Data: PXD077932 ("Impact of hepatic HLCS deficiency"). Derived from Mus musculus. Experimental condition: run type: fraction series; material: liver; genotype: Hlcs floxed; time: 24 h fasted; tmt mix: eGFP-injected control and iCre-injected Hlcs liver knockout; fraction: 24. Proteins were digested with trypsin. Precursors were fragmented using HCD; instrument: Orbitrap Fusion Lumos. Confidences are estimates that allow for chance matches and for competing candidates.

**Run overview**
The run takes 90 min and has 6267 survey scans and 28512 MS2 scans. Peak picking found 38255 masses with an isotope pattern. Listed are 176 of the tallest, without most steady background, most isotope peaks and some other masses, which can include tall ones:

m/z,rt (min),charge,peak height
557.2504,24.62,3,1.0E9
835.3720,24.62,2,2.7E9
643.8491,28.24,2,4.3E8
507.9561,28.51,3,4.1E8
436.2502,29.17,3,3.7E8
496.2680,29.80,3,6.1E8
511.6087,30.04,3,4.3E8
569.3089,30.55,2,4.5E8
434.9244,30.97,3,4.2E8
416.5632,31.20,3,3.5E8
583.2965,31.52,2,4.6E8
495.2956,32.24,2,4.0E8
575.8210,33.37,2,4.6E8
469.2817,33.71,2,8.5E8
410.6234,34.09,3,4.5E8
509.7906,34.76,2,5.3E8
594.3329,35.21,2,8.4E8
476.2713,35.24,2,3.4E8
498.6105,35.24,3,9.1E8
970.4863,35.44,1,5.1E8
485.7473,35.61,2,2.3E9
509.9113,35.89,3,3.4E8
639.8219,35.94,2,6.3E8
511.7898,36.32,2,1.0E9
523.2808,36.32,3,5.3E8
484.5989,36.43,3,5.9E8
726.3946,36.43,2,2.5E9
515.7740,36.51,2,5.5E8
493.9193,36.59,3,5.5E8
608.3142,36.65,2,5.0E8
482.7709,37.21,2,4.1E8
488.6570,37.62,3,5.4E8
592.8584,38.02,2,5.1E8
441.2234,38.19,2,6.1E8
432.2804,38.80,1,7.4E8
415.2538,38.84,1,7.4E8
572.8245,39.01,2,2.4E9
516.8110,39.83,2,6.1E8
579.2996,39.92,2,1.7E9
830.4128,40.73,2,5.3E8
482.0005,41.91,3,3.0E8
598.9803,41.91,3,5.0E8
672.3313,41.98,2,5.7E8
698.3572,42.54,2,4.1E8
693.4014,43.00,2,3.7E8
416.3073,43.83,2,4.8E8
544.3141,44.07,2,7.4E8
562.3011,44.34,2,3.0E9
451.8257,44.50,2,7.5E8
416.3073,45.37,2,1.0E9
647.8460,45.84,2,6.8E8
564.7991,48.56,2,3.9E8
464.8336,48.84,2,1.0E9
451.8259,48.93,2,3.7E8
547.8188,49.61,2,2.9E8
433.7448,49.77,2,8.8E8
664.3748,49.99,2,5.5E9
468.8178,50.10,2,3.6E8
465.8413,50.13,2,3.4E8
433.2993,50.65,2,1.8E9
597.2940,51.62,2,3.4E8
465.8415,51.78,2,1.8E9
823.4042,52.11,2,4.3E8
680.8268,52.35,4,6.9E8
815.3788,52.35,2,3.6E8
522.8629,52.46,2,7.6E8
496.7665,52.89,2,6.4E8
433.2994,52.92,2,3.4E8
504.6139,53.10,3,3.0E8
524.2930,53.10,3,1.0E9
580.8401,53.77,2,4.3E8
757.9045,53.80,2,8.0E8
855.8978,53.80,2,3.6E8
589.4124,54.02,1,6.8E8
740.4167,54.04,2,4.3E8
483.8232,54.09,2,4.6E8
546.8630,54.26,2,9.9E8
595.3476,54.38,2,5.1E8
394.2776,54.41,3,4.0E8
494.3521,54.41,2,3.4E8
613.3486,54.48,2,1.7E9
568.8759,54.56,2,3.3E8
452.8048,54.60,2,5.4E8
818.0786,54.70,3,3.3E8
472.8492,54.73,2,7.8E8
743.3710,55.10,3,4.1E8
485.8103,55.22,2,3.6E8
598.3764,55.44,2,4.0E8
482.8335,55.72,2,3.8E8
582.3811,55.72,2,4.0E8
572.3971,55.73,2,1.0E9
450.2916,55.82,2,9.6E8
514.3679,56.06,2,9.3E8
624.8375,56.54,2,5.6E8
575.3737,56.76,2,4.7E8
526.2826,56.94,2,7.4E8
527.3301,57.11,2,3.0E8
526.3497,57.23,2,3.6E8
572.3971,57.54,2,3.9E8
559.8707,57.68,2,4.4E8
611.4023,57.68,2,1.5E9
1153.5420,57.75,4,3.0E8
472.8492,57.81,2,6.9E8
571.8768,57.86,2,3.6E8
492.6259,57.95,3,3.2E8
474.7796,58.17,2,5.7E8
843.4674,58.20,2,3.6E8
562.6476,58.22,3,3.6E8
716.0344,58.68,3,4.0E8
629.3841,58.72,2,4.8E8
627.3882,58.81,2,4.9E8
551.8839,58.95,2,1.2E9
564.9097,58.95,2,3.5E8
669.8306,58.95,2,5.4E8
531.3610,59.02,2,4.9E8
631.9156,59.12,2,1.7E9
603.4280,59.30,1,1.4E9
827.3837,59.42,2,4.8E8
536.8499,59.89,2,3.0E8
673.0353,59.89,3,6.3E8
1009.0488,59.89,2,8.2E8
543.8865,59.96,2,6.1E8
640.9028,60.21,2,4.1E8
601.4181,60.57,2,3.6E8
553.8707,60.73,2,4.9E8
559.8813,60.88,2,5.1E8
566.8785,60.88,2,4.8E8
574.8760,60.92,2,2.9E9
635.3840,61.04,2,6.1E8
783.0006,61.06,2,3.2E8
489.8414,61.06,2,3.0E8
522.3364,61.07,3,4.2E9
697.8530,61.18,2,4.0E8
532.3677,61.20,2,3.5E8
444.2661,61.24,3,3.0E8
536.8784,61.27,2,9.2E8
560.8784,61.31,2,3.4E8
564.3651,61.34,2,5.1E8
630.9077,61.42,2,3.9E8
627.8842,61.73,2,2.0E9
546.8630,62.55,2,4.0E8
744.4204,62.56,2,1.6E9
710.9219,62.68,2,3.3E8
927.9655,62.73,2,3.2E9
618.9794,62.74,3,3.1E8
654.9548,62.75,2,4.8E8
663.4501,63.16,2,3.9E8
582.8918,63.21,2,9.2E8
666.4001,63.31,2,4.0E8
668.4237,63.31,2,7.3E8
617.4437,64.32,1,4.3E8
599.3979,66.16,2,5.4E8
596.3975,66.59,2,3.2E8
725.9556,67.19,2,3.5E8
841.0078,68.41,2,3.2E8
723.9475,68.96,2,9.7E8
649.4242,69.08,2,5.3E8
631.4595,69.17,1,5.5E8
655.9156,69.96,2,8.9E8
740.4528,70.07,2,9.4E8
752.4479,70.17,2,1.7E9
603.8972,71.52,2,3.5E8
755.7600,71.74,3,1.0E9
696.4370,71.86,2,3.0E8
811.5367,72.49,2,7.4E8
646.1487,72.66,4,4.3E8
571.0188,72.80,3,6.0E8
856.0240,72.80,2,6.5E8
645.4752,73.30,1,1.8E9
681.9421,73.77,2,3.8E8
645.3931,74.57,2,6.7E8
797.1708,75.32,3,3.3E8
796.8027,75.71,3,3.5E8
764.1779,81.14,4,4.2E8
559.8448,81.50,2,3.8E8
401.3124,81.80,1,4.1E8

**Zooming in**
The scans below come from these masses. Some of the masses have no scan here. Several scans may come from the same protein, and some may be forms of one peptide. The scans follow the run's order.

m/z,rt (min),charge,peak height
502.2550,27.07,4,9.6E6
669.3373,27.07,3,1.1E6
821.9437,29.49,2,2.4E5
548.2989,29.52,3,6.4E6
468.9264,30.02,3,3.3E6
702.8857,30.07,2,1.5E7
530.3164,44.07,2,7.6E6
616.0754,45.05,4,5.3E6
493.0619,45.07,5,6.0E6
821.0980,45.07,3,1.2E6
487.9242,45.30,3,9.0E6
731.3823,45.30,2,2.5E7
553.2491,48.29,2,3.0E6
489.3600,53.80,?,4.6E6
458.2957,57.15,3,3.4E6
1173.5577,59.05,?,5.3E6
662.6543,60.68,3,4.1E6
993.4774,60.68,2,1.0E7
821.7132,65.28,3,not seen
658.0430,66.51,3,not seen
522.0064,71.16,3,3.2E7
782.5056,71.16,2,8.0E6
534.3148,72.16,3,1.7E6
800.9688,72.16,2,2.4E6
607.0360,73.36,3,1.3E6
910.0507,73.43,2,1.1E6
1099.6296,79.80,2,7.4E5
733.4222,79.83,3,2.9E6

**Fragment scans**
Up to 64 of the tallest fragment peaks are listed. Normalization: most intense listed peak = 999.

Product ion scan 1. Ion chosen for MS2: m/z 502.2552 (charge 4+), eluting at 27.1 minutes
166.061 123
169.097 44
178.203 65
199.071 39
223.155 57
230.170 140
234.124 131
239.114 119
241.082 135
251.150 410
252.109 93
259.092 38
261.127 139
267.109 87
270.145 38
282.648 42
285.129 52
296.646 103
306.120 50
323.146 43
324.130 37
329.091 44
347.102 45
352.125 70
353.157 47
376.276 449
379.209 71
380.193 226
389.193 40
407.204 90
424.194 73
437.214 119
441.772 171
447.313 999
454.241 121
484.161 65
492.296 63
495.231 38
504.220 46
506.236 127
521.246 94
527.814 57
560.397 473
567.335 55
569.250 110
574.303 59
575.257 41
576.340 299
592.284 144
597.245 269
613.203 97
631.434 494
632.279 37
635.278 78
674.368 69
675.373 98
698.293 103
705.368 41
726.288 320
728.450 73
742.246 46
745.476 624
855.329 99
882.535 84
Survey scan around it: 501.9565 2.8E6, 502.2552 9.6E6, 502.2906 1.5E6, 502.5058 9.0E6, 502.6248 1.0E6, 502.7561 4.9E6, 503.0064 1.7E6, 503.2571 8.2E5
Fragment assignments:
- 376.276: y1 +K(+229.16)
- 447.313: y2 +A
- 560.397: y3 +L
- 631.434: y4 +A
- 745.476: y5 +N
- 882.535: y6 +H
- 441.772: y6++
- 492.296: y7++ +T
- 527.814: y8++ +A
- 576.340: y9++ +P
- 251.150: b2 +IH
- 380.193: b3 +E
- 437.214: b4 +G
- 597.245: b5 +C(+57.02)
- 726.288: b6 +E
- 855.329: b7 +E
- 728.450: y5-NH3
- 567.335: y9-H2O++
- 223.155: a2
- 569.250: a5
- 698.293: a6
- 169.097: int. PA
- 239.114: int. TH
- 241.082: int. EE-H2O
- 252.109: int. HN
- 259.092: int. EE
- 267.109: int. HE
- 270.145: int. PAT
- 306.120: int. HEG-H2O
- 323.146: int. HNA
- 324.130: int. HEG
- 329.091: int. EGC(+57.02)-H2O
- 347.102: int. EGC(+57.02)
- 353.157: int. THN
- 407.204: int. PATH
- 424.194: int. ATHN
- 484.161: int. HEGC(+57.02)
- 521.246: int. PATHN
- 592.284: int. PATHNA
- 230.170: cleaved tag
Match: IHEGC(+57.02)EEPATHNALAK(+229.16) (0.99)
Source protein: Clathrin heavy chain 1 (Cltc, Q68FD5)

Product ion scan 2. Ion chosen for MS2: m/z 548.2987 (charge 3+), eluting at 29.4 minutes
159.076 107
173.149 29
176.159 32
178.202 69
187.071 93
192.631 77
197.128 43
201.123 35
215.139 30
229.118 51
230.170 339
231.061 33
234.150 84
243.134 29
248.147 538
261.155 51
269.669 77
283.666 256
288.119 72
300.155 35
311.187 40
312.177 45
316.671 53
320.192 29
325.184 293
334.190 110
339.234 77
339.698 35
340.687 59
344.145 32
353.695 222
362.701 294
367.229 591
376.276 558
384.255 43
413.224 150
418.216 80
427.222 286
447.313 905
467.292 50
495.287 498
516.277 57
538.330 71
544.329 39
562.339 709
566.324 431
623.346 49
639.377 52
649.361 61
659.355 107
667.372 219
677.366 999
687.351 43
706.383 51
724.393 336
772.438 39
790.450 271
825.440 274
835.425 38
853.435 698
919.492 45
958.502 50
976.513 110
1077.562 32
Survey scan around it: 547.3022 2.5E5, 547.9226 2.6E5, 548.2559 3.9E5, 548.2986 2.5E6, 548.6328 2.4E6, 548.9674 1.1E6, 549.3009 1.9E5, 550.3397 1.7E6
Fragment assignments:
- 376.276: y1 +K(+229.16)
- 447.313: y2 +A
- 562.339: y3 +D
- 677.366: y4 +D
- 790.450: y5 +L
- 919.492: y6 +E
- 976.513: y7 +G
- 1077.562: y8 +T
- 367.229: b1 +(+229.16)-H
- 495.287: b2 +Q
- 248.147: b2++
- 566.324: b3 +A
- 283.666: b3++
- 667.372: b4 +T
- 334.190: b4++
- 724.393: b5 +G
- 362.701: b5++
- 853.435: b6 +E
- 427.222: b6++
- 544.329: y3-H2O
- 659.355: y4-H2O
- 772.438: y5-H2O
- 958.502: y7-H2O
- 649.361: b4-H2O
- 325.184: b4-H2O++
- 706.383: b5-H2O
- 353.695: b5-H2O++
- 835.425: b6-H2O
- 418.216: b6-H2O++
- 339.234: a1
- 467.292: a2
- 538.330: a3
- 639.377: a4
- 825.440: a6
- 159.076: int. TG
- 187.071: int. GE
- 201.123: int. LD-CO
- 215.139: int. EL-CO
- 229.118: int. LD
- 231.061: int. DD
- 243.134: int. EL
- 288.119: int. TGE
- 300.155: int. GEL
- 344.145: int. LDD
- 230.170: cleaved tag
Match: (+229.16)-HQATGELDDAK(+229.16) (0.99)
Source protein: von Willebrand factor A domain-containing protein 8 (Vwa8, Q8CC88)

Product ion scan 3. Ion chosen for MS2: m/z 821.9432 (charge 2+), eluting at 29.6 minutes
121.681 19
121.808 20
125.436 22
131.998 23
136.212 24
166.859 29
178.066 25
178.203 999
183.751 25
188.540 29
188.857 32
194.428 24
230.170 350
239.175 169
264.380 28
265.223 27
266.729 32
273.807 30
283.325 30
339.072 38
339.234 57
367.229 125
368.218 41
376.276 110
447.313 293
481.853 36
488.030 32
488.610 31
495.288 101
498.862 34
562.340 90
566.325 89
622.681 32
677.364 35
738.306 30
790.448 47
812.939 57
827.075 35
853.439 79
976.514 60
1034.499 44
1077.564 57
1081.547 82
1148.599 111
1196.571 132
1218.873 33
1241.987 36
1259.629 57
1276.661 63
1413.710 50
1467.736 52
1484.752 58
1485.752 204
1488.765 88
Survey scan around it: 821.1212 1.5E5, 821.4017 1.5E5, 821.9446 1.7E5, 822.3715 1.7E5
Same neutral mass as scan 2, in a different charge state and at about the same time. Recurring here: that scan's b6, y1, y2, y3, y4, y5, y7 and y8.
Fragment assignments:
- 376.276: y1 +K(+229.16)
- 447.313: y2 +A
- 562.340: y3 +D
- 677.364: y4 +D
- 790.448: y5 +L
- 976.514: y7 +GE
- 1077.564: y8 +T
- 1148.599: y9 +A
- 1276.661: y10 +Q
- 367.229: b1 +(+229.16)-H
- 495.288: b2 +Q
- 566.325: b3 +A
- 853.439: b6 +TGE
- 1081.547: b8 +LD
- 1196.571: b9 +D
- 1259.629: y10-NH3
- 339.234: a1
- 812.939: parent-H2O++
- 230.170: cleaved tag
Match: (+229.16)-HQATGELDDAK(+229.16) (0.99)
Source protein: von Willebrand factor A domain-containing protein 8 (Vwa8, Q8CC88)

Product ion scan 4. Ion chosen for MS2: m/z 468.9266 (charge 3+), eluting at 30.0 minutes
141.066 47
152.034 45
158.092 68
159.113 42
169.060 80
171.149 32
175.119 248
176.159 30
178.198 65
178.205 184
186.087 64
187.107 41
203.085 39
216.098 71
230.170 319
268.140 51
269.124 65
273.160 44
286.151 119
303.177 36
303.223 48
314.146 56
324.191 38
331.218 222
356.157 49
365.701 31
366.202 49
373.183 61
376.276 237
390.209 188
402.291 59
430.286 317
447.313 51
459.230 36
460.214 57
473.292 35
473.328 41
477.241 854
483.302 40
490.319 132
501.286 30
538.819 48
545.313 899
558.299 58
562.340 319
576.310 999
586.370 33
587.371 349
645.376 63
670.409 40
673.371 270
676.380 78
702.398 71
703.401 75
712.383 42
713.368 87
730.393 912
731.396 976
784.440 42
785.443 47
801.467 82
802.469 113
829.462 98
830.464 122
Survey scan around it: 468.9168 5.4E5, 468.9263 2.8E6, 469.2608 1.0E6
Fragment assignments:
- 175.119: y1 +R
- 303.177: y2 +Q
- 390.209: y3 +S
- 477.241: y4 +S
- 576.310: y5 +V
- 331.218: b1 +(+229.16)-T
- 430.286: b2 +V
- 545.313: b3 +D
- 673.371: b4 +Q
- 730.393: b5 +G
- 829.462: b6 +V
- 158.092: y1-NH3
- 286.151: y2-NH3
- 373.183: y3-NH3
- 459.230: y4-H2O
- 460.214: y4-NH3
- 558.299: y5-H2O
- 712.383: b5-H2O
- 713.368: b5-NH3
- 303.223: a1
- 402.291: a2
- 645.376: a4
- 702.398: a5
- 801.467: a6
- 159.113: int. VS-CO
- 186.087: int. QG
- 187.107: int. VS
- 216.098: int. SQ
- 230.170: cleaved tag
Match: (+229.16)-TVDQGVVSSQR (0.99)
Source protein: Glucokinase regulatory protein (Gckr, Q91X44)

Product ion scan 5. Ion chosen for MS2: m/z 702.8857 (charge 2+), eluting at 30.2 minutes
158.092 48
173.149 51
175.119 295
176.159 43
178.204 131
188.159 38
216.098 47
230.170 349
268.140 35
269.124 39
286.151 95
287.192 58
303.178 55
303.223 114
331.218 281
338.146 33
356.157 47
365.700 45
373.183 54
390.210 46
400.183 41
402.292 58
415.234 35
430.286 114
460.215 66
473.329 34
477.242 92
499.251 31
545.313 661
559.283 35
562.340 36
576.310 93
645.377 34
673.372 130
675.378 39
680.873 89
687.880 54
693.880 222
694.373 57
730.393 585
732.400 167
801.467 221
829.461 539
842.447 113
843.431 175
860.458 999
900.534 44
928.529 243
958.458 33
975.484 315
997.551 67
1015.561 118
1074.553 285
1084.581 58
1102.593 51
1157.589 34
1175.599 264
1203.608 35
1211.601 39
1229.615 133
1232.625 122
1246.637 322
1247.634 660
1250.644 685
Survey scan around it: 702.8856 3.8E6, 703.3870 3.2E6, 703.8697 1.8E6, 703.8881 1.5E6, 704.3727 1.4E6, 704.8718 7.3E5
The same neutral mass as scan 4, at another charge and at about the same time. Recurring here: scan 4's b4, b5, b6, y1, y2, y3, y4 and y5.
Fragment assignments:
- 175.119: y1 +R
- 303.178: y2 +Q
- 390.210: y3 +S
- 477.242: y4 +S
- 576.310: y5 +V
- 675.378: y6 +V
- 732.400: y7 +G
- 860.458: y8 +Q
- 975.484: y9 +D
- 1074.553: y10 +V
- 331.218: b1 +(+229.16)-T
- 430.286: b2 +V
- 545.313: b3 +D
- 673.372: b4 +Q
- 730.393: b5 +G
- 829.461: b6 +V
- 928.529: b7 +V
- 1015.561: b8 +S
- 1102.593: b9 +S
- 158.092: y1-NH3
- 286.151: y2-NH3
- 373.183: y3-NH3
- 460.215: y4-NH3
- 559.283: y5-NH3
- 842.447: y8-H2O
- 843.431: y8-NH3
- 958.458: y9-NH3
- 997.551: b8-H2O
- 1084.581: b9-H2O
- 303.223: a1
- 402.292: a2
- 645.377: a4
- 801.467: a6
- 900.534: a7
- 693.880: parent-H2O++
- 694.373: parent-NH3++
- 216.098: int. SQ
- 400.183: int. VDQG
- 230.170: cleaved tag
Match: (+229.16)-TVDQGVVSSQR (0.99)
Source protein: Glucokinase regulatory protein (Gckr, Q91X44)

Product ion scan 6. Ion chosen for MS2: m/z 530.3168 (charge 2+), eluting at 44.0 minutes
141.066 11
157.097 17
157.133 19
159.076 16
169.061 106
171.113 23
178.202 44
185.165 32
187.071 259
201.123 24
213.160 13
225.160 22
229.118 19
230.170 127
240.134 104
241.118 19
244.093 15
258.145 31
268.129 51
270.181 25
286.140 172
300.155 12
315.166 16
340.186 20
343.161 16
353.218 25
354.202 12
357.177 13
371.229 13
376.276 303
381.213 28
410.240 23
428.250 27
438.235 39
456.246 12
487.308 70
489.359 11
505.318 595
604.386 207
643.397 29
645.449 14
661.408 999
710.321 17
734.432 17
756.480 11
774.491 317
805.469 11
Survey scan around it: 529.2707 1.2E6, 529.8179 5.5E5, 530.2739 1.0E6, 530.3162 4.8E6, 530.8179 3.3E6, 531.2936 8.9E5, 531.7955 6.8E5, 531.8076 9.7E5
Fragment assignments:
- 376.276: y1 +K(+229.16)
- 505.318: y2 +E
- 604.386: y3 +V
- 661.408: y4 +G
- 774.491: y5 +L
- 187.071: b2 +EG
- 286.140: b3 +V
- 456.246: b5 +LG
- 487.308: y2-H2O
- 643.397: y4-H2O
- 756.480: y5-H2O
- 169.061: b2-H2O
- 268.129: b3-H2O
- 381.213: b4-H2O
- 438.235: b5-H2O
- 159.076: a2
- 258.145: a3
- 428.250: a5
- 157.097: int. GV
- 171.113: int. LG
- 185.165: int. VL-CO
- 201.123: int. VE-CO
- 213.160: int. VL
- 229.118: int. VE
- 270.181: int. GVL
- 230.170: cleaved tag
Match: EGVLGVEK(+229.16) (0.99)
Source protein: AP-3 complex subunit delta-1 (Ap3d1, O54774)

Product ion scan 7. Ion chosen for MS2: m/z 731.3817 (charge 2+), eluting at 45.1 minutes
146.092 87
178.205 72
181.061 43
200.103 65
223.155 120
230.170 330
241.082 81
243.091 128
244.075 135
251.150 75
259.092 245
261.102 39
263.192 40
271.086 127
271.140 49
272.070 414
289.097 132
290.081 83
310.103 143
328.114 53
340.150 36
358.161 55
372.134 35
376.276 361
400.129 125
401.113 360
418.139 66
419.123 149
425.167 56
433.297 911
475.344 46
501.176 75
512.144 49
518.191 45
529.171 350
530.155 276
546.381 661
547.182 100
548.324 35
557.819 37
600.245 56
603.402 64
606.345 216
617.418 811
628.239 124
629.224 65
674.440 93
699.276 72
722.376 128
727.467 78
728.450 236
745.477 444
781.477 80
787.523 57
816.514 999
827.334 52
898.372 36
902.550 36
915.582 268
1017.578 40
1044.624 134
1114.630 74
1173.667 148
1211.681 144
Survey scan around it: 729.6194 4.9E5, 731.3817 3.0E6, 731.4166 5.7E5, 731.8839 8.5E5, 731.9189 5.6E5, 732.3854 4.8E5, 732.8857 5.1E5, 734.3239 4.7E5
Fragment assignments:
- 376.276: y1 +K(+229.16)
- 433.297: y2 +G
- 546.381: y3 +L
- 617.418: y4 +A
- 745.477: y5 +Q
- 816.514: y6 +A
- 915.582: y7 +V
- 1044.624: y8 +E
- 1173.667: y9 +E
- 289.097: b2 +QC(+57.02)
- 418.139: b3 +E
- 547.182: b4 +E
- 728.450: y5-NH3
- 271.086: b2-H2O
- 272.070: b2-NH3
- 400.129: b3-H2O
- 401.113: b3-NH3
- 529.171: b4-H2O
- 530.155: b4-NH3
- 628.239: b5-H2O
- 629.224: b5-NH3
- 699.276: b6-H2O
- 827.334: b7-H2O
- 898.372: b8-H2O
- 261.102: a2
- 722.376: parent-H2O++
- 200.103: int. AQ
- 241.082: int. EE-H2O
- 259.092: int. EE
- 271.140: int. AQA
- 290.081: int. C(+57.02)E
- 340.150: int. EEV-H2O
- 358.161: int. EEV
- 419.123: int. C(+57.02)EE
- 518.191: int. C(+57.02)EEV
- 230.170: cleaved tag
Match: QC(+57.02)EEVAQALGK(+229.16) (0.99)
Source protein: Galactokinase (Galk1, Q9R0N0)

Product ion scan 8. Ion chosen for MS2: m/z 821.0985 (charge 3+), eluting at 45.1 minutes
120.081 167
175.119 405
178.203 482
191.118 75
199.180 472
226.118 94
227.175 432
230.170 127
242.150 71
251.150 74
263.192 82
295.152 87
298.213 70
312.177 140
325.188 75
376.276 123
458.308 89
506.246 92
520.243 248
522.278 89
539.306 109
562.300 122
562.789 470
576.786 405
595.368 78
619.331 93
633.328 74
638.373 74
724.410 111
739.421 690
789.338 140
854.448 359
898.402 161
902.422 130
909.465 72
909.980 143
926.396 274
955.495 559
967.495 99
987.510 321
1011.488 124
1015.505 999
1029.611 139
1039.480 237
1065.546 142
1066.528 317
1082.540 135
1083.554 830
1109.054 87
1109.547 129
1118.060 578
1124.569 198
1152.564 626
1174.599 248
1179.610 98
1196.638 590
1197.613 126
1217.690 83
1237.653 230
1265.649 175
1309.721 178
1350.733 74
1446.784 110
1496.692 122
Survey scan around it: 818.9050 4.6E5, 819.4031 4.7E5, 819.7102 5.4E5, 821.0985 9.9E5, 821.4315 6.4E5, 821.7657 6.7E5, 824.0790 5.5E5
Fragment assignments:
- 175.119: y1 +R
- 312.177: y2 +H
- 539.306: y4 +NL
- 638.373: y5 +V
- 739.421: y6 +T
- 854.448: y7 +D
- 955.495: y8 +T
- 1083.554: y9 +Q
- 1196.638: y10 +I
- 1309.721: y11 +L
- 1446.784: y12 +H
- 909.980: y15++ +RSE
- 967.495: y16++ +D
- 1082.540: y18++ +TE
- 1118.060: y19++ +A
- 1174.599: y20++ +L
- 227.175: b2 +IL
- 298.213: b3 +A
- 1015.505: b9
- 1152.564: b10 +H
- 576.786: b10++
- 1265.649: b11 +L
- 633.328: b11++
- 295.152: y2-NH3
- 522.278: y4-NH3
- 1065.546: y9-H2O
- 1066.528: y9-NH3
- 1179.610: y10-NH3
- 1109.054: y19-H2O++
- 1109.547: y19-NH3++
- 199.180: a2
- 987.510: a9
- 1124.569: a10
- 1237.653: a11
- 242.150: int. IQ
- 251.150: int. HL
Match: ILATEDRSEHLIQTDTVNLHR (0.99)
Source protein: Ras-related protein Rab-9A (Rab9a, Q9R0M6)

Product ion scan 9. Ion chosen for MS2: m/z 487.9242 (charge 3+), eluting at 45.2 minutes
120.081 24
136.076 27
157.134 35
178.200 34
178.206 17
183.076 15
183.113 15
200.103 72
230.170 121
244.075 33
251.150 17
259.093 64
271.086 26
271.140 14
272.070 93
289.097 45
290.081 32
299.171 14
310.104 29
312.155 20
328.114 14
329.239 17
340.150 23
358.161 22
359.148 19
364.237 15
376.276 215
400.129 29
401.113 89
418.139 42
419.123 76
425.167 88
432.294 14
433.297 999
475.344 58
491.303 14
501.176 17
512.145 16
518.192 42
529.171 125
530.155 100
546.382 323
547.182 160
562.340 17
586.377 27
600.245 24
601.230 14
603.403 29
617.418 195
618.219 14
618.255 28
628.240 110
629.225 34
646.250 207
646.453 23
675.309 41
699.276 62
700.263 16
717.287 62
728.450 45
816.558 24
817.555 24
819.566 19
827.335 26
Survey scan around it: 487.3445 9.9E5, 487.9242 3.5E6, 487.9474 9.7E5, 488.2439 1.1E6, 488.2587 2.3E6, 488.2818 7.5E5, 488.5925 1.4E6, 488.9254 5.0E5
Same neutral mass as scan 7, at another charge and at about the same time. Recurring here: that scan's b2, b3, b4, y1, y2, y3 and y4.
Fragment assignments:
- 376.276: y1 +K(+229.16)
- 433.297: y2 +G
- 546.382: y3 +L
- 617.418: y4 +A
- 289.097: b2 +QC(+57.02)
- 418.139: b3 +E
- 547.182: b4 +E
- 646.250: b5 +V
- 717.287: b6 +A
- 728.450: y5-NH3
- 271.086: b2-H2O
- 272.070: b2-NH3
- 400.129: b3-H2O
- 401.113: b3-NH3
- 529.171: b4-H2O
- 530.155: b4-NH3
- 628.240: b5-H2O
- 629.225: b5-NH3
- 699.276: b6-H2O
- 700.263: b6-NH3
- 827.335: b7-H2O
- 618.255: a5
- 200.103: int. AQ
- 259.093: int. EE
- 271.140: int. AQA
- 290.081: int. C(+57.02)E
- 299.171: int. VAQ
- 340.150: int. EEV-H2O
- 358.161: int. EEV
- 419.123: int. C(+57.02)EE
- 518.192: int. C(+57.02)EEV
- 230.170: cleaved tag
Match: QC(+57.02)EEVAQALGK(+229.16) (0.99)
Source protein: Galactokinase (Galk1, Q9R0N0)

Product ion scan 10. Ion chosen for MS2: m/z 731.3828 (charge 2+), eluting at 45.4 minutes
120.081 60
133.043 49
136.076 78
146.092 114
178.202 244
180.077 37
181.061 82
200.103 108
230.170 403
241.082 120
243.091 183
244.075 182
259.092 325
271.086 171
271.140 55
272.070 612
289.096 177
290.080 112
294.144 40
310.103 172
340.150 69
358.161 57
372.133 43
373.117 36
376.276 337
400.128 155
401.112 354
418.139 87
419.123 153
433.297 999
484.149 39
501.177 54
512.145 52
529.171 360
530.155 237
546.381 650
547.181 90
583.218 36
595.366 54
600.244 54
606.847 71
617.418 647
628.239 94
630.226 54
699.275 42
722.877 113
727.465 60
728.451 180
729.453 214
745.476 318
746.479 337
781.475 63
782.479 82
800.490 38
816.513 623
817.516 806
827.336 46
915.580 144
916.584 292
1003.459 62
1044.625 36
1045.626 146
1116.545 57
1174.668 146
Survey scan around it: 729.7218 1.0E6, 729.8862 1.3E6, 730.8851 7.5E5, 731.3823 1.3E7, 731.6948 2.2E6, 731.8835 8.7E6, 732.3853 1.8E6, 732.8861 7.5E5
Same neutral mass as scan 9, in a different charge state and at about the same time. Recurring here: that scan's b2, b3, b4, y1, y2, y3 and y4.
Fragment assignments:
- 376.276: y1 +K(+229.16)
- 433.297: y2 +G
- 546.381: y3 +L
- 617.418: y4 +A
- 745.476: y5 +Q
- 816.513: y6 +A
- 915.580: y7 +V
- 1044.625: y8 +E
- 289.096: b2 +QC(+57.02)
- 418.139: b3 +E
- 547.181: b4 +E
- 728.451: y5-NH3
- 271.086: b2-H2O
- 272.070: b2-NH3
- 400.128: b3-H2O
- 401.112: b3-NH3
- 529.171: b4-H2O
- 530.155: b4-NH3
- 628.239: b5-H2O
- 699.275: b6-H2O
- 827.336: b7-H2O
- 200.103: int. AQ
- 241.082: int. EE-H2O
- 259.092: int. EE
- 271.140: int. AQA
- 290.080: int. C(+57.02)E
- 340.150: int. EEV-H2O
- 358.161: int. EEV
- 419.123: int. C(+57.02)EE
- 133.043: imm(C(cam))
- 230.170: cleaved tag
Match: QC(+57.02)EEVAQALGK(+229.16) (0.99)
Source protein: Galactokinase (Galk1, Q9R0N0)

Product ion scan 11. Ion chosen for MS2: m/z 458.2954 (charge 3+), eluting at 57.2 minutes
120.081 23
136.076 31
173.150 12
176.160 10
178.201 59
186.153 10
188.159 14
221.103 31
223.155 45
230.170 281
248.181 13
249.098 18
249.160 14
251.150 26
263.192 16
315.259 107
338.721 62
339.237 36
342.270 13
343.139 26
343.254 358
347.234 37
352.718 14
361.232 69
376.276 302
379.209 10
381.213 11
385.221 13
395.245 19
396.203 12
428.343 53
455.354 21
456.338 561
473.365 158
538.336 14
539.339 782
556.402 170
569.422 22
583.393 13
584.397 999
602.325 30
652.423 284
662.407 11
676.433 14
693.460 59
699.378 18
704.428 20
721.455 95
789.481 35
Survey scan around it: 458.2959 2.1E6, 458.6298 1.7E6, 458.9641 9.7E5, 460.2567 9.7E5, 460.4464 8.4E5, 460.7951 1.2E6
Fragment assignments:
- 376.276: y1 +K(+229.16)
- 539.339: y2 +Y
- 652.423: y3 +L
- 789.481: y4 +H
- 395.245: y4++
- 343.254: b1 +(+229.16)-L
- 456.338: b2 +L
- 584.397: b3 +Q
- 721.455: b4 +H
- 361.232: b4++
- 704.428: b4-NH3
- 352.718: b4-NH3++
- 315.259: a1
- 428.343: a2
- 556.402: a3
- 693.460: a4
- 223.155: int. HL-CO
- 251.150: int. HL
- 379.209: int. LQH
- 136.076: imm(Y)
- 230.170: cleaved tag
Match: (+229.16)-LLQHLYK(+229.16) (0.99)
Source protein: Heat shock 70 kDa protein 13 (Hspa13, Q8BM72)

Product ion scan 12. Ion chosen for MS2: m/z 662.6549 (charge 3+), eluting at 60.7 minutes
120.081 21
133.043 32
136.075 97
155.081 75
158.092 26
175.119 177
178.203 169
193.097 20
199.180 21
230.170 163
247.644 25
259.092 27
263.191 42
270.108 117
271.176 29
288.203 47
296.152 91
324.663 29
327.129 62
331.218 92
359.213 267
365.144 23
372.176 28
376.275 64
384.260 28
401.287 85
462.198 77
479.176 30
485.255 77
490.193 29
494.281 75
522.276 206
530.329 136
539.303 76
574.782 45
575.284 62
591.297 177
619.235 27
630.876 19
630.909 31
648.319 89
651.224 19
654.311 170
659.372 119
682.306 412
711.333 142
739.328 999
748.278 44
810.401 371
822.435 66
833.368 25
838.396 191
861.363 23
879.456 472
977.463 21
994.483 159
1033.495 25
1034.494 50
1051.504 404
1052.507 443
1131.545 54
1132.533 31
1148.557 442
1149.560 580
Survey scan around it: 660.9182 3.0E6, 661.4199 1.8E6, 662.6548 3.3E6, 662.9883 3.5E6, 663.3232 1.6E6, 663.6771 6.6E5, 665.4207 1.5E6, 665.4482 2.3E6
Fragment assignments:
- 175.119: y1 +R
- 288.203: y2 +I
- 401.287: y3 +L
- 530.329: y4 +E
- 659.372: y5 +E
- 822.435: y6 +Y
- 879.456: y7 +G
- 994.483: y8 +D
- 1051.504: y9 +G
- 1148.557: y10 +P
- 574.782: y10++
- 359.213: b1 +(+229.16)-E
- 522.276: b2 +Y
- 682.306: b3 +C(+57.02)
- 739.328: b4 +G
- 838.396: b5 +V
- 158.092: y1-NH3
- 271.176: y2-NH3
- 384.260: y3-NH3
- 977.463: y8-NH3
- 1033.495: y9-H2O
- 331.218: a1
- 494.281: a2
- 654.311: a3
- 711.333: a4
- 810.401: a5
- 155.081: int. PG
- 259.092: int. EE
- 270.108: int. PGD
- 327.129: int. PGDG
- 372.176: int. EEL
- 479.176: int. GYEE
- 490.193: int. PGDGY
- 619.235: int. PGDGYE
- 133.043: imm(C(cam))
- 136.075: imm(Y)
- 230.170: cleaved tag
- 575.284: y10++ iso1
- 1052.507: y9 iso1
- 1149.560: y10 iso1
Match: (+229.16)-EYC(+57.02)GVPGDGYEELIR (0.99)
Source protein: Protein AMBP (Ambp, Q07456)

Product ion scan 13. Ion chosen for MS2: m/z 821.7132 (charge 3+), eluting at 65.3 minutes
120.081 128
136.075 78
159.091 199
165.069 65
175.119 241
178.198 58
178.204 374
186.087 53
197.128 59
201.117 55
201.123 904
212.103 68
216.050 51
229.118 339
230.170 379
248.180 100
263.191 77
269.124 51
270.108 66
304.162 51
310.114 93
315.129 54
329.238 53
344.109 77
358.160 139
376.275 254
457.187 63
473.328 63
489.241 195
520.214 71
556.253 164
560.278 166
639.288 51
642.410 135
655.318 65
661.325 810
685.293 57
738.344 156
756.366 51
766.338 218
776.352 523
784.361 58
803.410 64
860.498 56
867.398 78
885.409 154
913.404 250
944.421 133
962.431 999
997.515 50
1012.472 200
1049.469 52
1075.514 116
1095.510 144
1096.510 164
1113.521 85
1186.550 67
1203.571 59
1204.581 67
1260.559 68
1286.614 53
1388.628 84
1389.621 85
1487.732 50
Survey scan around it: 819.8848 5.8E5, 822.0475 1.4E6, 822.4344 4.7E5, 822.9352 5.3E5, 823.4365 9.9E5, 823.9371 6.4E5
Fragment assignments:
- 175.119: y1 +R
- 304.162: y2 +E
- 489.241: y4 +GQ
- 560.278: y5 +A
- 661.325: y6 +T
- 776.352: y7 +D
- 962.431: y8 +W
- 1075.514: y9 +I
- 1203.571: y10 +Q
- 229.118: b2 +DL
- 358.160: b3 +E
- 766.338: b7
- 913.404: b8 +F
- 1012.472: b9 +V
- 1113.521: b10 +T
- 1260.559: b11 +M(+15.99)
- 944.421: y8-H2O
- 1186.550: y10-NH3
- 1286.614: y11-CH4SO
- 1095.510: b10-H2O
- 201.123: a2
- 738.344: a7
- 885.409: a8
- 186.087: int. GQ
- 310.114: int. DGH
- 315.129: int. GQE
- 120.081: imm(F)
- 159.091: imm(W)
- 1096.510: b10-H2O iso1
- 1204.581: y10 iso1
Match: DLEVDGHFVTM(+15.99)QIWDTAGQER (0.99)
Source protein: Ras-related protein Rab-9A (Rab9a, Q9R0M6)

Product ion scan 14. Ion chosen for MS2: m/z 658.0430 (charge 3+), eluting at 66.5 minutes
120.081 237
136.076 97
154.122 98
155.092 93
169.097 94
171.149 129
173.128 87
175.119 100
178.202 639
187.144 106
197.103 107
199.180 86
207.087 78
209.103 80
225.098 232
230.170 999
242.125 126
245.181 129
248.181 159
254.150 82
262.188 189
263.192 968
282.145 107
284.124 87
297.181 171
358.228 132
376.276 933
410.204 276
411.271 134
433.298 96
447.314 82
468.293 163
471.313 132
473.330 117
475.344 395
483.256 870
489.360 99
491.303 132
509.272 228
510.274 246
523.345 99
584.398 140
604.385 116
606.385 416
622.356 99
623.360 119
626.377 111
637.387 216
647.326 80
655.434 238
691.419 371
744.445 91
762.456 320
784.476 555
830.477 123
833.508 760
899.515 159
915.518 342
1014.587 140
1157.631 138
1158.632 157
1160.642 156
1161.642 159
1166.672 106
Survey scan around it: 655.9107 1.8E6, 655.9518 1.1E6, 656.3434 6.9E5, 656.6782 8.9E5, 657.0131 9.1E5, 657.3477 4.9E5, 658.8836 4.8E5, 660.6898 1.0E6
Fragment assignments:
- 376.276: y1 +K(+229.16)
- 475.344: y2 +V
- 606.385: y3 +M
- 830.477: y5 +SH
- 358.228: b1 +(+229.16)-Q
- 471.313: b2 +L
- 584.398: b3 +L
- 655.434: b4 +A
- 784.476: b5 +E
- 915.518: b6 +M
- 1014.587: b7 +V
- 230.170: cleaved tag
Match: (+229.16)-QLLAEMVQSHMVK(+229.16) (0.99)
Source protein: von Willebrand factor A domain-containing protein 8 (Vwa8, Q8CC88)

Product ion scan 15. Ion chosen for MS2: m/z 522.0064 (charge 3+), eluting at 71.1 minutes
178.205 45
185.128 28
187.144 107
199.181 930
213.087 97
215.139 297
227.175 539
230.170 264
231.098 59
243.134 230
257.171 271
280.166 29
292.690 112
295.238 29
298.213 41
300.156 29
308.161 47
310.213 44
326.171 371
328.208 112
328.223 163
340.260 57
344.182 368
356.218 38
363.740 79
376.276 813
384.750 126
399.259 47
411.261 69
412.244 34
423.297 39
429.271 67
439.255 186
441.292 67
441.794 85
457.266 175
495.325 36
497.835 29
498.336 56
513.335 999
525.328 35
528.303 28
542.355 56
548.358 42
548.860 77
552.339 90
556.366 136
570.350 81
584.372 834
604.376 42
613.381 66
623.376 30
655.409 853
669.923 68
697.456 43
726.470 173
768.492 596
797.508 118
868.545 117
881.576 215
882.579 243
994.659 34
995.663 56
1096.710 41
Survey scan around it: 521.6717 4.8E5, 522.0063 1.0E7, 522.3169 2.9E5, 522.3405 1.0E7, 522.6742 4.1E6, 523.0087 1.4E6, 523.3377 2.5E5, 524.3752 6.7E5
Fragment assignments:
- 376.276: y1 +K(+229.16)
- 513.335: y2 +H
- 257.171: y2++
- 584.372: y3 +A
- 292.690: y3++
- 655.409: y4 +A
- 328.208: y4++
- 768.492: y5 +L
- 384.750: y5++
- 881.576: y6 +L
- 441.292: y6++
- 994.659: y7 +L
- 497.835: y7++
- 548.358: y8++ +T
- 227.175: b2 +IL
- 340.260: b3 +L
- 570.350: b5 +ET
- 495.325: y2-H2O
- 552.339: b5-H2O
- 199.181: a2
- 542.355: a5
- 185.128: int. LA
- 187.144: int. TL-CO
- 213.087: int. ET-H2O
- 215.139: int. TL
- 231.098: int. ET
- 243.134: int. LE
- 298.213: int. LLA
- 310.213: int. TLL-H2O
- 326.171: int. LET-H2O
- 328.223: int. TLL
- 344.182: int. LET
- 356.218: int. LLE
- 457.266: int. LLET
- 230.170: cleaved tag
- 882.579: y6 iso1
Match: ILLETLLLAAHK(+229.16) (0.99)
Source protein: Glucokinase regulatory protein (Gckr, Q91X44)

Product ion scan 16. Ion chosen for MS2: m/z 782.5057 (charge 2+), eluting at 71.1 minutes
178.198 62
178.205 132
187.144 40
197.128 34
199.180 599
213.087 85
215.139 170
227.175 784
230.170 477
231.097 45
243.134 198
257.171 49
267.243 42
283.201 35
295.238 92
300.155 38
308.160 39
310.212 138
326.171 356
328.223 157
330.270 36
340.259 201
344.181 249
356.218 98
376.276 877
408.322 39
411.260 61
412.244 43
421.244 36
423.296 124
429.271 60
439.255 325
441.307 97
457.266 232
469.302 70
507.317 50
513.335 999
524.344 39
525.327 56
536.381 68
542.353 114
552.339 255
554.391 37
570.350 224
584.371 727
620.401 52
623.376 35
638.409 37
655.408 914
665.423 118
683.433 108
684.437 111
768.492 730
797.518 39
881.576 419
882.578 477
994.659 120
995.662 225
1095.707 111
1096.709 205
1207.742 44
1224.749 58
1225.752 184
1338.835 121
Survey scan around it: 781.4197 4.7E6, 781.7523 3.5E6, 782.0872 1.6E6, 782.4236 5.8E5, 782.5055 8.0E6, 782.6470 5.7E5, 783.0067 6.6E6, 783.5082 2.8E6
The same neutral mass as scan 15, at another charge and at about the same time. Recurring here: scan 15's b5, y1, y2, y3, y4, y5, y6 and y7.
Fragment assignments:
- 376.276: y1 +K(+229.16)
- 513.335: y2 +H
- 584.371: y3 +A
- 655.408: y4 +A
- 768.492: y5 +L
- 881.576: y6 +L
- 994.659: y7 +L
- 1095.707: y8 +T
- 1224.749: y9 +E
- 227.175: b2 +IL
- 340.259: b3 +L
- 469.302: b4 +E
- 570.350: b5 +T
- 683.433: b6 +L
- 552.339: b5-H2O
- 665.423: b6-H2O
- 199.180: a2
- 441.307: a4
- 542.353: a5
- 187.144: int. TL-CO
- 197.128: int. TL-H2O
- 213.087: int. ET-H2O
- 215.139: int. TL
- 231.097: int. ET
- 243.134: int. LE
- 310.212: int. TLL-H2O
- 326.171: int. LET-H2O
- 328.223: int. TLL
- 344.181: int. LET
- 356.218: int. LLE
- 457.266: int. LLET
- 230.170: cleaved tag
Match: ILLETLLLAAHK(+229.16) (0.99)
Source protein: Glucokinase regulatory protein (Gckr, Q91X44)

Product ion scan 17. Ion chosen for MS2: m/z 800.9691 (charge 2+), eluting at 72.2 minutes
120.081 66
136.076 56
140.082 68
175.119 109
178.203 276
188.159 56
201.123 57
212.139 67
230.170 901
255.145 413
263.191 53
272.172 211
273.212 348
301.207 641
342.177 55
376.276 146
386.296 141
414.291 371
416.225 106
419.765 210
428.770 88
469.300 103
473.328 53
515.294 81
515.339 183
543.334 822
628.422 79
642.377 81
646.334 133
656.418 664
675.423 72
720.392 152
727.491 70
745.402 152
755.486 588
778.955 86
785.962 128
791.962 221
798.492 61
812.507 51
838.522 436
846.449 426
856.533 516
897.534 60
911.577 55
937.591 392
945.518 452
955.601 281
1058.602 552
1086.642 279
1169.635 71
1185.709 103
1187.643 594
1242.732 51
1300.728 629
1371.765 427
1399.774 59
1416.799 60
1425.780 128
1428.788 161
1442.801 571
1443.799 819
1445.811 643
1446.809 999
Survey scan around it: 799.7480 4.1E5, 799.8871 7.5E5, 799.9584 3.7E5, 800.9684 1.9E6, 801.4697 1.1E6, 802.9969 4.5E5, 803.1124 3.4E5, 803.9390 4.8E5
Fragment assignments:
- 175.119: y1 +R
- 272.172: y2 +P
- 416.225: y4 +GS
- 515.294: y5 +V
- 646.334: y6 +M
- 745.402: y7 +V
- 846.449: y8 +T
- 945.518: y9 +V
- 1058.602: y10 +L
- 1187.643: y11 +E
- 1300.728: y12 +L
- 301.207: b1 +(+229.16)-A
- 414.291: b2 +L
- 543.334: b3 +E
- 656.418: b4 +L
- 755.486: b5 +V
- 856.533: b6 +T
- 955.601: b7 +V
- 1086.642: b8 +M
- 1185.709: b9 +V
- 1242.732: b10 +G
- 255.145: y2-NH3
- 342.177: y3-NH3
- 1169.635: y11-H2O
- 838.522: b6-H2O
- 937.591: b7-H2O
- 273.212: a1
- 386.296: a2
- 515.339: a3
- 628.422: a4
- 727.491: a5
- 791.962: parent-H2O++
- 201.123: int. VT
- 230.170: cleaved tag
Match: (+229.16)-ALELVTVMVGSPR (0.99)
Source protein: Galactokinase (Galk1, Q9R0N0)

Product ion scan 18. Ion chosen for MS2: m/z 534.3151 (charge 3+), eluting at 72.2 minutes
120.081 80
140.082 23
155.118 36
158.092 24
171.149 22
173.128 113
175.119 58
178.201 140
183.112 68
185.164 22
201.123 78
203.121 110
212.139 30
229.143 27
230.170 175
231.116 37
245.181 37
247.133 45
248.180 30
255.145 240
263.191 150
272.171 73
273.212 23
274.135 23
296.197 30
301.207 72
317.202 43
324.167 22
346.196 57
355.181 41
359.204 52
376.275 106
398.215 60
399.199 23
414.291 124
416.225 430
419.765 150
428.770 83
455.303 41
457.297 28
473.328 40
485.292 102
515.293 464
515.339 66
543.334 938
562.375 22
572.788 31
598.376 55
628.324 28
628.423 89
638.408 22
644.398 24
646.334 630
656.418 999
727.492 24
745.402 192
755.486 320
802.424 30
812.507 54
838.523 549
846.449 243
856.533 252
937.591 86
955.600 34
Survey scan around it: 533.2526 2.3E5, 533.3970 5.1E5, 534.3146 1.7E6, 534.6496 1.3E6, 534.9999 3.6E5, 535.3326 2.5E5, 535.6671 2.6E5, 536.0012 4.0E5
Same neutral mass as scan 17, at another charge and at about the same time. The peaks in common include scan 17's b7, y1, y2, y4, y5, y6, y7 and y8.
Fragment assignments:
- 175.119: y1 +R
- 272.171: y2 +P
- 359.204: y3 +S
- 416.225: y4 +G
- 515.293: y5 +V
- 646.334: y6 +M
- 745.402: y7 +V
- 846.449: y8 +T
- 301.207: b1 +(+229.16)-A
- 414.291: b2 +L
- 543.334: b3 +E
- 656.418: b4 +L
- 755.486: b5 +V
- 856.533: b6 +T
- 955.600: b7 +V
- 158.092: y1-NH3
- 255.145: y2-NH3
- 398.215: y4-H2O
- 399.199: y4-NH3
- 628.324: y6-H2O
- 638.408: b4-H2O
- 838.523: b6-H2O
- 937.591: b7-H2O
- 273.212: a1
- 515.339: a3
- 628.423: a4
- 727.492: a5
- 173.128: int. VT-CO
- 183.112: int. VT-H2O
- 201.123: int. VT
- 203.121: int. VM-CO
- 231.116: int. VM
- 230.170: cleaved tag
Match: (+229.16)-ALELVTVMVGSPR (0.99)
Source protein: Galactokinase (Galk1, Q9R0N0)

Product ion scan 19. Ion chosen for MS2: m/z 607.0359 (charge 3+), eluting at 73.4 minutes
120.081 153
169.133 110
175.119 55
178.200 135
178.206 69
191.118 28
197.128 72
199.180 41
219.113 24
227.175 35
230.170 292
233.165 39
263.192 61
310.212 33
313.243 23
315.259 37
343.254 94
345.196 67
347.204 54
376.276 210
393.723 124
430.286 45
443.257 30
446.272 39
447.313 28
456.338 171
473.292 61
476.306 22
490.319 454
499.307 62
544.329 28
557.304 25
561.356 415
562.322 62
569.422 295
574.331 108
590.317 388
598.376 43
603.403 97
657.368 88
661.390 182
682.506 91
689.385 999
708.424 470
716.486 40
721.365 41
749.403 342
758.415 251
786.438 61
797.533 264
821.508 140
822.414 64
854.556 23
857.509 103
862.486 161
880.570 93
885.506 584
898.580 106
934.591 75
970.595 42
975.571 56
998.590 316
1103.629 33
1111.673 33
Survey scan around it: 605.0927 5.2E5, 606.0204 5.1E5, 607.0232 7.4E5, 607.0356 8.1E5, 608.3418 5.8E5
Fragment assignments:
- 376.276: y1 +K(+229.16)
- 490.319: y2 +N
- 561.356: y3 +A
- 708.424: y4 +F
- 821.508: y5 +I
- 934.591: y6 +L
- 343.254: b1 +(+229.16)-L
- 430.286: b2 +S
- 590.317: b3 +C(+57.02)
- 689.385: b4 +V
- 786.438: b5 +P
- 885.506: b6 +V
- 998.590: b7 +L
- 1111.673: b8 +I
- 473.292: y2-NH3
- 544.329: y3-NH3
- 315.259: a1
- 562.322: a3
- 661.390: a4
- 857.509: a6
- 970.595: a7
- 169.133: int. VP-CO
- 191.118: int. FA-CO
- 197.128: int. VP
- 199.180: int. LI-CO
- 219.113: int. FA
- 227.175: int. LI
- 310.212: int. PVL
- 120.081: imm(F)
- 230.170: cleaved tag
Match: (+229.16)-LSC(+57.02)VPVLIFANK(+229.16) (0.99)
Source protein: ADP-ribosylation factor-like protein 3 (Arl3, Q9WUL7)
Probably co-isolated: (+229.16)-LLLLDTVTM(+15.99)QVTAR/3 at m/z 607.02, with y1 175.119, y3 347.204, y4 446.272, b2 456.338, b3 569.422, y5 574.331, b4 682.506, y6 721.365, b5 797.533, y7 822.414, b6 898.580

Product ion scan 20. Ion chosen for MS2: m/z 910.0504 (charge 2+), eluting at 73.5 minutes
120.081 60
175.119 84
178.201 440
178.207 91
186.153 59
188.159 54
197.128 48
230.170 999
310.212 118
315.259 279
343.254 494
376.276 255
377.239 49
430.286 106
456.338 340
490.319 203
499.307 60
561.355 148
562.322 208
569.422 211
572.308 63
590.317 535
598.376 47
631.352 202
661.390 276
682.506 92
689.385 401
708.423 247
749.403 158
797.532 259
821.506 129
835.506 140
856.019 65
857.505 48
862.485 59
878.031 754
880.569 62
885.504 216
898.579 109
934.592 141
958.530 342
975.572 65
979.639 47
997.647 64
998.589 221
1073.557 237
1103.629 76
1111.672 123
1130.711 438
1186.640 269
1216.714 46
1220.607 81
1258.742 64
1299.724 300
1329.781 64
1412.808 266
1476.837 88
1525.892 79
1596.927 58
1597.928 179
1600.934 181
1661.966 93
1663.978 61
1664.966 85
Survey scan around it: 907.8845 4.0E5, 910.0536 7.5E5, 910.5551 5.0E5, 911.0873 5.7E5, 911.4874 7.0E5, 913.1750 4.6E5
The same neutral mass as scan 19, in a different charge state and at about the same time. The peaks in common include scan 19's b7, b8, y1, y2, y3, y4, y5 and y6.
Fragment assignments:
- 376.276: y1 +K(+229.16)
- 490.319: y2 +N
- 561.355: y3 +A
- 708.423: y4 +F
- 821.506: y5 +I
- 934.592: y6 +L
- 1130.711: y8 +PV
- 1476.837: y11 +SC(+57.02)V
- 343.254: b1 +(+229.16)-L
- 430.286: b2 +S
- 590.317: b3 +C(+57.02)
- 689.385: b4 +V
- 885.504: b6 +PV
- 998.589: b7 +L
- 1111.672: b8 +I
- 1258.742: b9 +F
- 1329.781: b10 +A
- 572.308: b3-H2O
- 315.259: a1
- 562.322: a3
- 661.390: a4
- 857.505: a6
- 310.212: int. PVL
- 120.081: imm(F)
- 230.170: cleaved tag
Match: (+229.16)-LSC(+57.02)VPVLIFANK(+229.16) (0.99)
Source protein: ADP-ribosylation factor-like protein 3 (Arl3, Q9WUL7)
Probably co-isolated: (+229.16)-LLLLDTVTM(+15.99)QVTAR/2 at m/z 910.03, with y1 175.119, b2 456.338, b3 569.422, b4 682.506, b5 797.532, b6 898.579, b7 997.647

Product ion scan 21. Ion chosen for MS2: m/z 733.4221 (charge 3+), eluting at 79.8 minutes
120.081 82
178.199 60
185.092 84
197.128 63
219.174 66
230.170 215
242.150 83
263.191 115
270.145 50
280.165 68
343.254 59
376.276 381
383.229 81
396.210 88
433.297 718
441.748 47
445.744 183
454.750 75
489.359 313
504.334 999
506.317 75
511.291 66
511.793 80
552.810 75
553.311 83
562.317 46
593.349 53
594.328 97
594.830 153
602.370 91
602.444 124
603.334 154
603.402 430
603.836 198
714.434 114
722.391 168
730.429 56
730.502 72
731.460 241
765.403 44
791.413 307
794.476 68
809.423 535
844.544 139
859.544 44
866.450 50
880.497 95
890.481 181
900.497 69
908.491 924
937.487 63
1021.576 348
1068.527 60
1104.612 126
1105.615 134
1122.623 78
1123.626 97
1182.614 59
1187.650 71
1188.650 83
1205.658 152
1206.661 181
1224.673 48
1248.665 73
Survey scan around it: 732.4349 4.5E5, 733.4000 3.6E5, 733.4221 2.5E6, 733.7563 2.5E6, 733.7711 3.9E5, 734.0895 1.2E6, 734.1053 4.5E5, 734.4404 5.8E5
Fragment assignments:
- 376.276: y1 +K(+229.16)
- 433.297: y2 +G
- 504.334: y3 +A
- 603.402: y4 +V
- 731.460: y5 +Q
- 844.544: y6 +L
- 343.254: b1 +(+229.16)-L
- 506.317: b2 +Y
- 593.349: b3 +S
- 722.391: b4 +E
- 809.423: b5 +S
- 908.491: b6 +V
- 1021.576: b7 +L
- 1122.623: b8 +T
- 714.434: y5-NH3
- 730.429: y12-NH3++
- 791.413: b5-H2O
- 890.481: b6-H2O
- 1104.612: b8-H2O
- 1205.658: b9-H2O
- 880.497: a6
- 242.150: int. LQ
- 230.170: cleaved tag
- 1105.615: b8-H2O iso1
- 1123.626: b8 iso1
- 1206.661: b9-H2O iso1
Match: (+229.16)-LYSESVLTTMLQVAGK(+229.16) (0.99)
Source protein: Glucokinase regulatory protein (Gckr, Q91X44)

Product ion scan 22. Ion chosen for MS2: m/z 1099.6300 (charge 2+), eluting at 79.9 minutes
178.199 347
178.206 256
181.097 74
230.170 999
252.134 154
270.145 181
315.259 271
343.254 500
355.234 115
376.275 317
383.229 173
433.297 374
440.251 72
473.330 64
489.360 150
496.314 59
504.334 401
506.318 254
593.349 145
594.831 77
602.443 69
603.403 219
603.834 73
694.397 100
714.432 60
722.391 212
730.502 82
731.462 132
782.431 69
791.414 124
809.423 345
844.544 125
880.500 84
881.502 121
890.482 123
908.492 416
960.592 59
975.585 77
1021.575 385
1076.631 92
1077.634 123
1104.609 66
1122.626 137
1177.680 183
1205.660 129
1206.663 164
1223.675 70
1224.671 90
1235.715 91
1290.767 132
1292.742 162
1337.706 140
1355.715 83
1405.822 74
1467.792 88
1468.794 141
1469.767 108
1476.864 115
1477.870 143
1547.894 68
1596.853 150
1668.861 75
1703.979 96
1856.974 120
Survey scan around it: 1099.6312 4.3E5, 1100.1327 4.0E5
The same neutral mass as scan 21, in a different charge state and at about the same time. Recurring here: scan 21's b7, b8, y1, y2, y3, y4, y5 and y6.
Fragment assignments:
- 376.275: y1 +K(+229.16)
- 433.297: y2 +G
- 504.334: y3 +A
- 603.403: y4 +V
- 731.462: y5 +Q
- 844.544: y6 +L
- 975.585: y7 +M
- 1076.631: y8 +T
- 1177.680: y9 +T
- 1290.767: y10 +L
- 1476.864: y12 +SV
- 343.254: b1 +(+229.16)-L
- 506.318: b2 +Y
- 593.349: b3 +S
- 722.391: b4 +E
- 809.423: b5 +S
- 908.492: b6 +V
- 1021.575: b7 +L
- 1122.626: b8 +T
- 1223.675: b9 +T
- 1467.792: b11 +ML
- 714.432: y5-NH3
- 791.414: b5-H2O
- 890.482: b6-H2O
- 1104.609: b8-H2O
- 1205.660: b9-H2O
- 315.259: a1
- 694.397: a4
- 880.500: a6
- 230.170: cleaved tag
- 1077.634: y8 iso1
- 1206.663: b9-H2O iso1
- 1224.671: b9 iso1
- 1468.794: b11 iso1
- 1477.870: y12 iso1
Match: (+229.16)-LYSESVLTTMLQVAGK(+229.16) (0.99)
Source protein: Glucokinase regulatory protein (Gckr, Q91X44)

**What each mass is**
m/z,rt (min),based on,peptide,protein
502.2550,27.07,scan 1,IHEGC(+57.02)EEPATHNALAK(+229.16),Cltc
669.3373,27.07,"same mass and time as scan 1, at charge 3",IHEGC(+57.02)EEPATHNALAK(+229.16),Cltc
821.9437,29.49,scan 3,(+229.16)-HQATGELDDAK(+229.16),Vwa8
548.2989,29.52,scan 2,(+229.16)-HQATGELDDAK(+229.16),Vwa8
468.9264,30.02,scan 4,(+229.16)-TVDQGVVSSQR,Gckr
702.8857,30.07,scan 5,(+229.16)-TVDQGVVSSQR,Gckr
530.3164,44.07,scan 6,EGVLGVEK(+229.16),Ap3d1
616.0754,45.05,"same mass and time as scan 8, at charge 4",ILATEDRSEHLIQTDTVNLHR,Rab9a
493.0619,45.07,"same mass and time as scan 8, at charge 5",ILATEDRSEHLIQTDTVNLHR,Rab9a
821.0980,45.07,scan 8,ILATEDRSEHLIQTDTVNLHR,Rab9a
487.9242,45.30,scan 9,QC(+57.02)EEVAQALGK(+229.16),Galk1
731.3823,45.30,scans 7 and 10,QC(+57.02)EEVAQALGK(+229.16),Galk1
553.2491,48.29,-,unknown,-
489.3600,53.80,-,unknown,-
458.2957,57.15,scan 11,(+229.16)-LLQHLYK(+229.16),Hspa13
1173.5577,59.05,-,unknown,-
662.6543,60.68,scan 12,(+229.16)-EYC(+57.02)GVPGDGYEELIR,Ambp
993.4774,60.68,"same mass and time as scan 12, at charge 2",(+229.16)-EYC(+57.02)GVPGDGYEELIR,Ambp
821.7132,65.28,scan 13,DLEVDGHFVTM(+15.99)QIWDTAGQER,Rab9a
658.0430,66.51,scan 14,(+229.16)-QLLAEMVQSHMVK(+229.16),Vwa8
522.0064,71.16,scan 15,ILLETLLLAAHK(+229.16),Gckr
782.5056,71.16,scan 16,ILLETLLLAAHK(+229.16),Gckr
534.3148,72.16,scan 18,(+229.16)-ALELVTVMVGSPR,Galk1
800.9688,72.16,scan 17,(+229.16)-ALELVTVMVGSPR,Galk1
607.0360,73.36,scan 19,(+229.16)-LSC(+57.02)VPVLIFANK(+229.16),Arl3
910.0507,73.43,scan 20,(+229.16)-LSC(+57.02)VPVLIFANK(+229.16),Arl3
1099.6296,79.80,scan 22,(+229.16)-LYSESVLTTMLQVAGK(+229.16),Gckr
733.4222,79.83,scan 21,(+229.16)-LYSESVLTTMLQVAGK(+229.16),Gckr

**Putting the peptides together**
- Scans 2, 3 and 14: 2 peptides of von Willebrand factor A domain-containing protein 8 (Vwa8, Q8CC88). These scans cover residues 428-440 and 1673-1683 of its 1905 residues.
- Scans 4, 5, 15, 16, 21 and 22: 3 peptides of Glucokinase regulatory protein (Gckr, Q91X44). These scans cover residues 74-89 and 268-290 of its 623 residues.
- Scans 7, 9, 10, 17 and 18: 2 peptides of Galactokinase (Galk1, Q9R0N0). These scans cover residues 56-68 and 242-252 of its 392 residues.
- Scans 8 and 13: 2 peptides of Ras-related protein Rab-9A (Rab9a, Q9R0M6). These scans cover residues 48-68 and 172-192 of its 201 residues.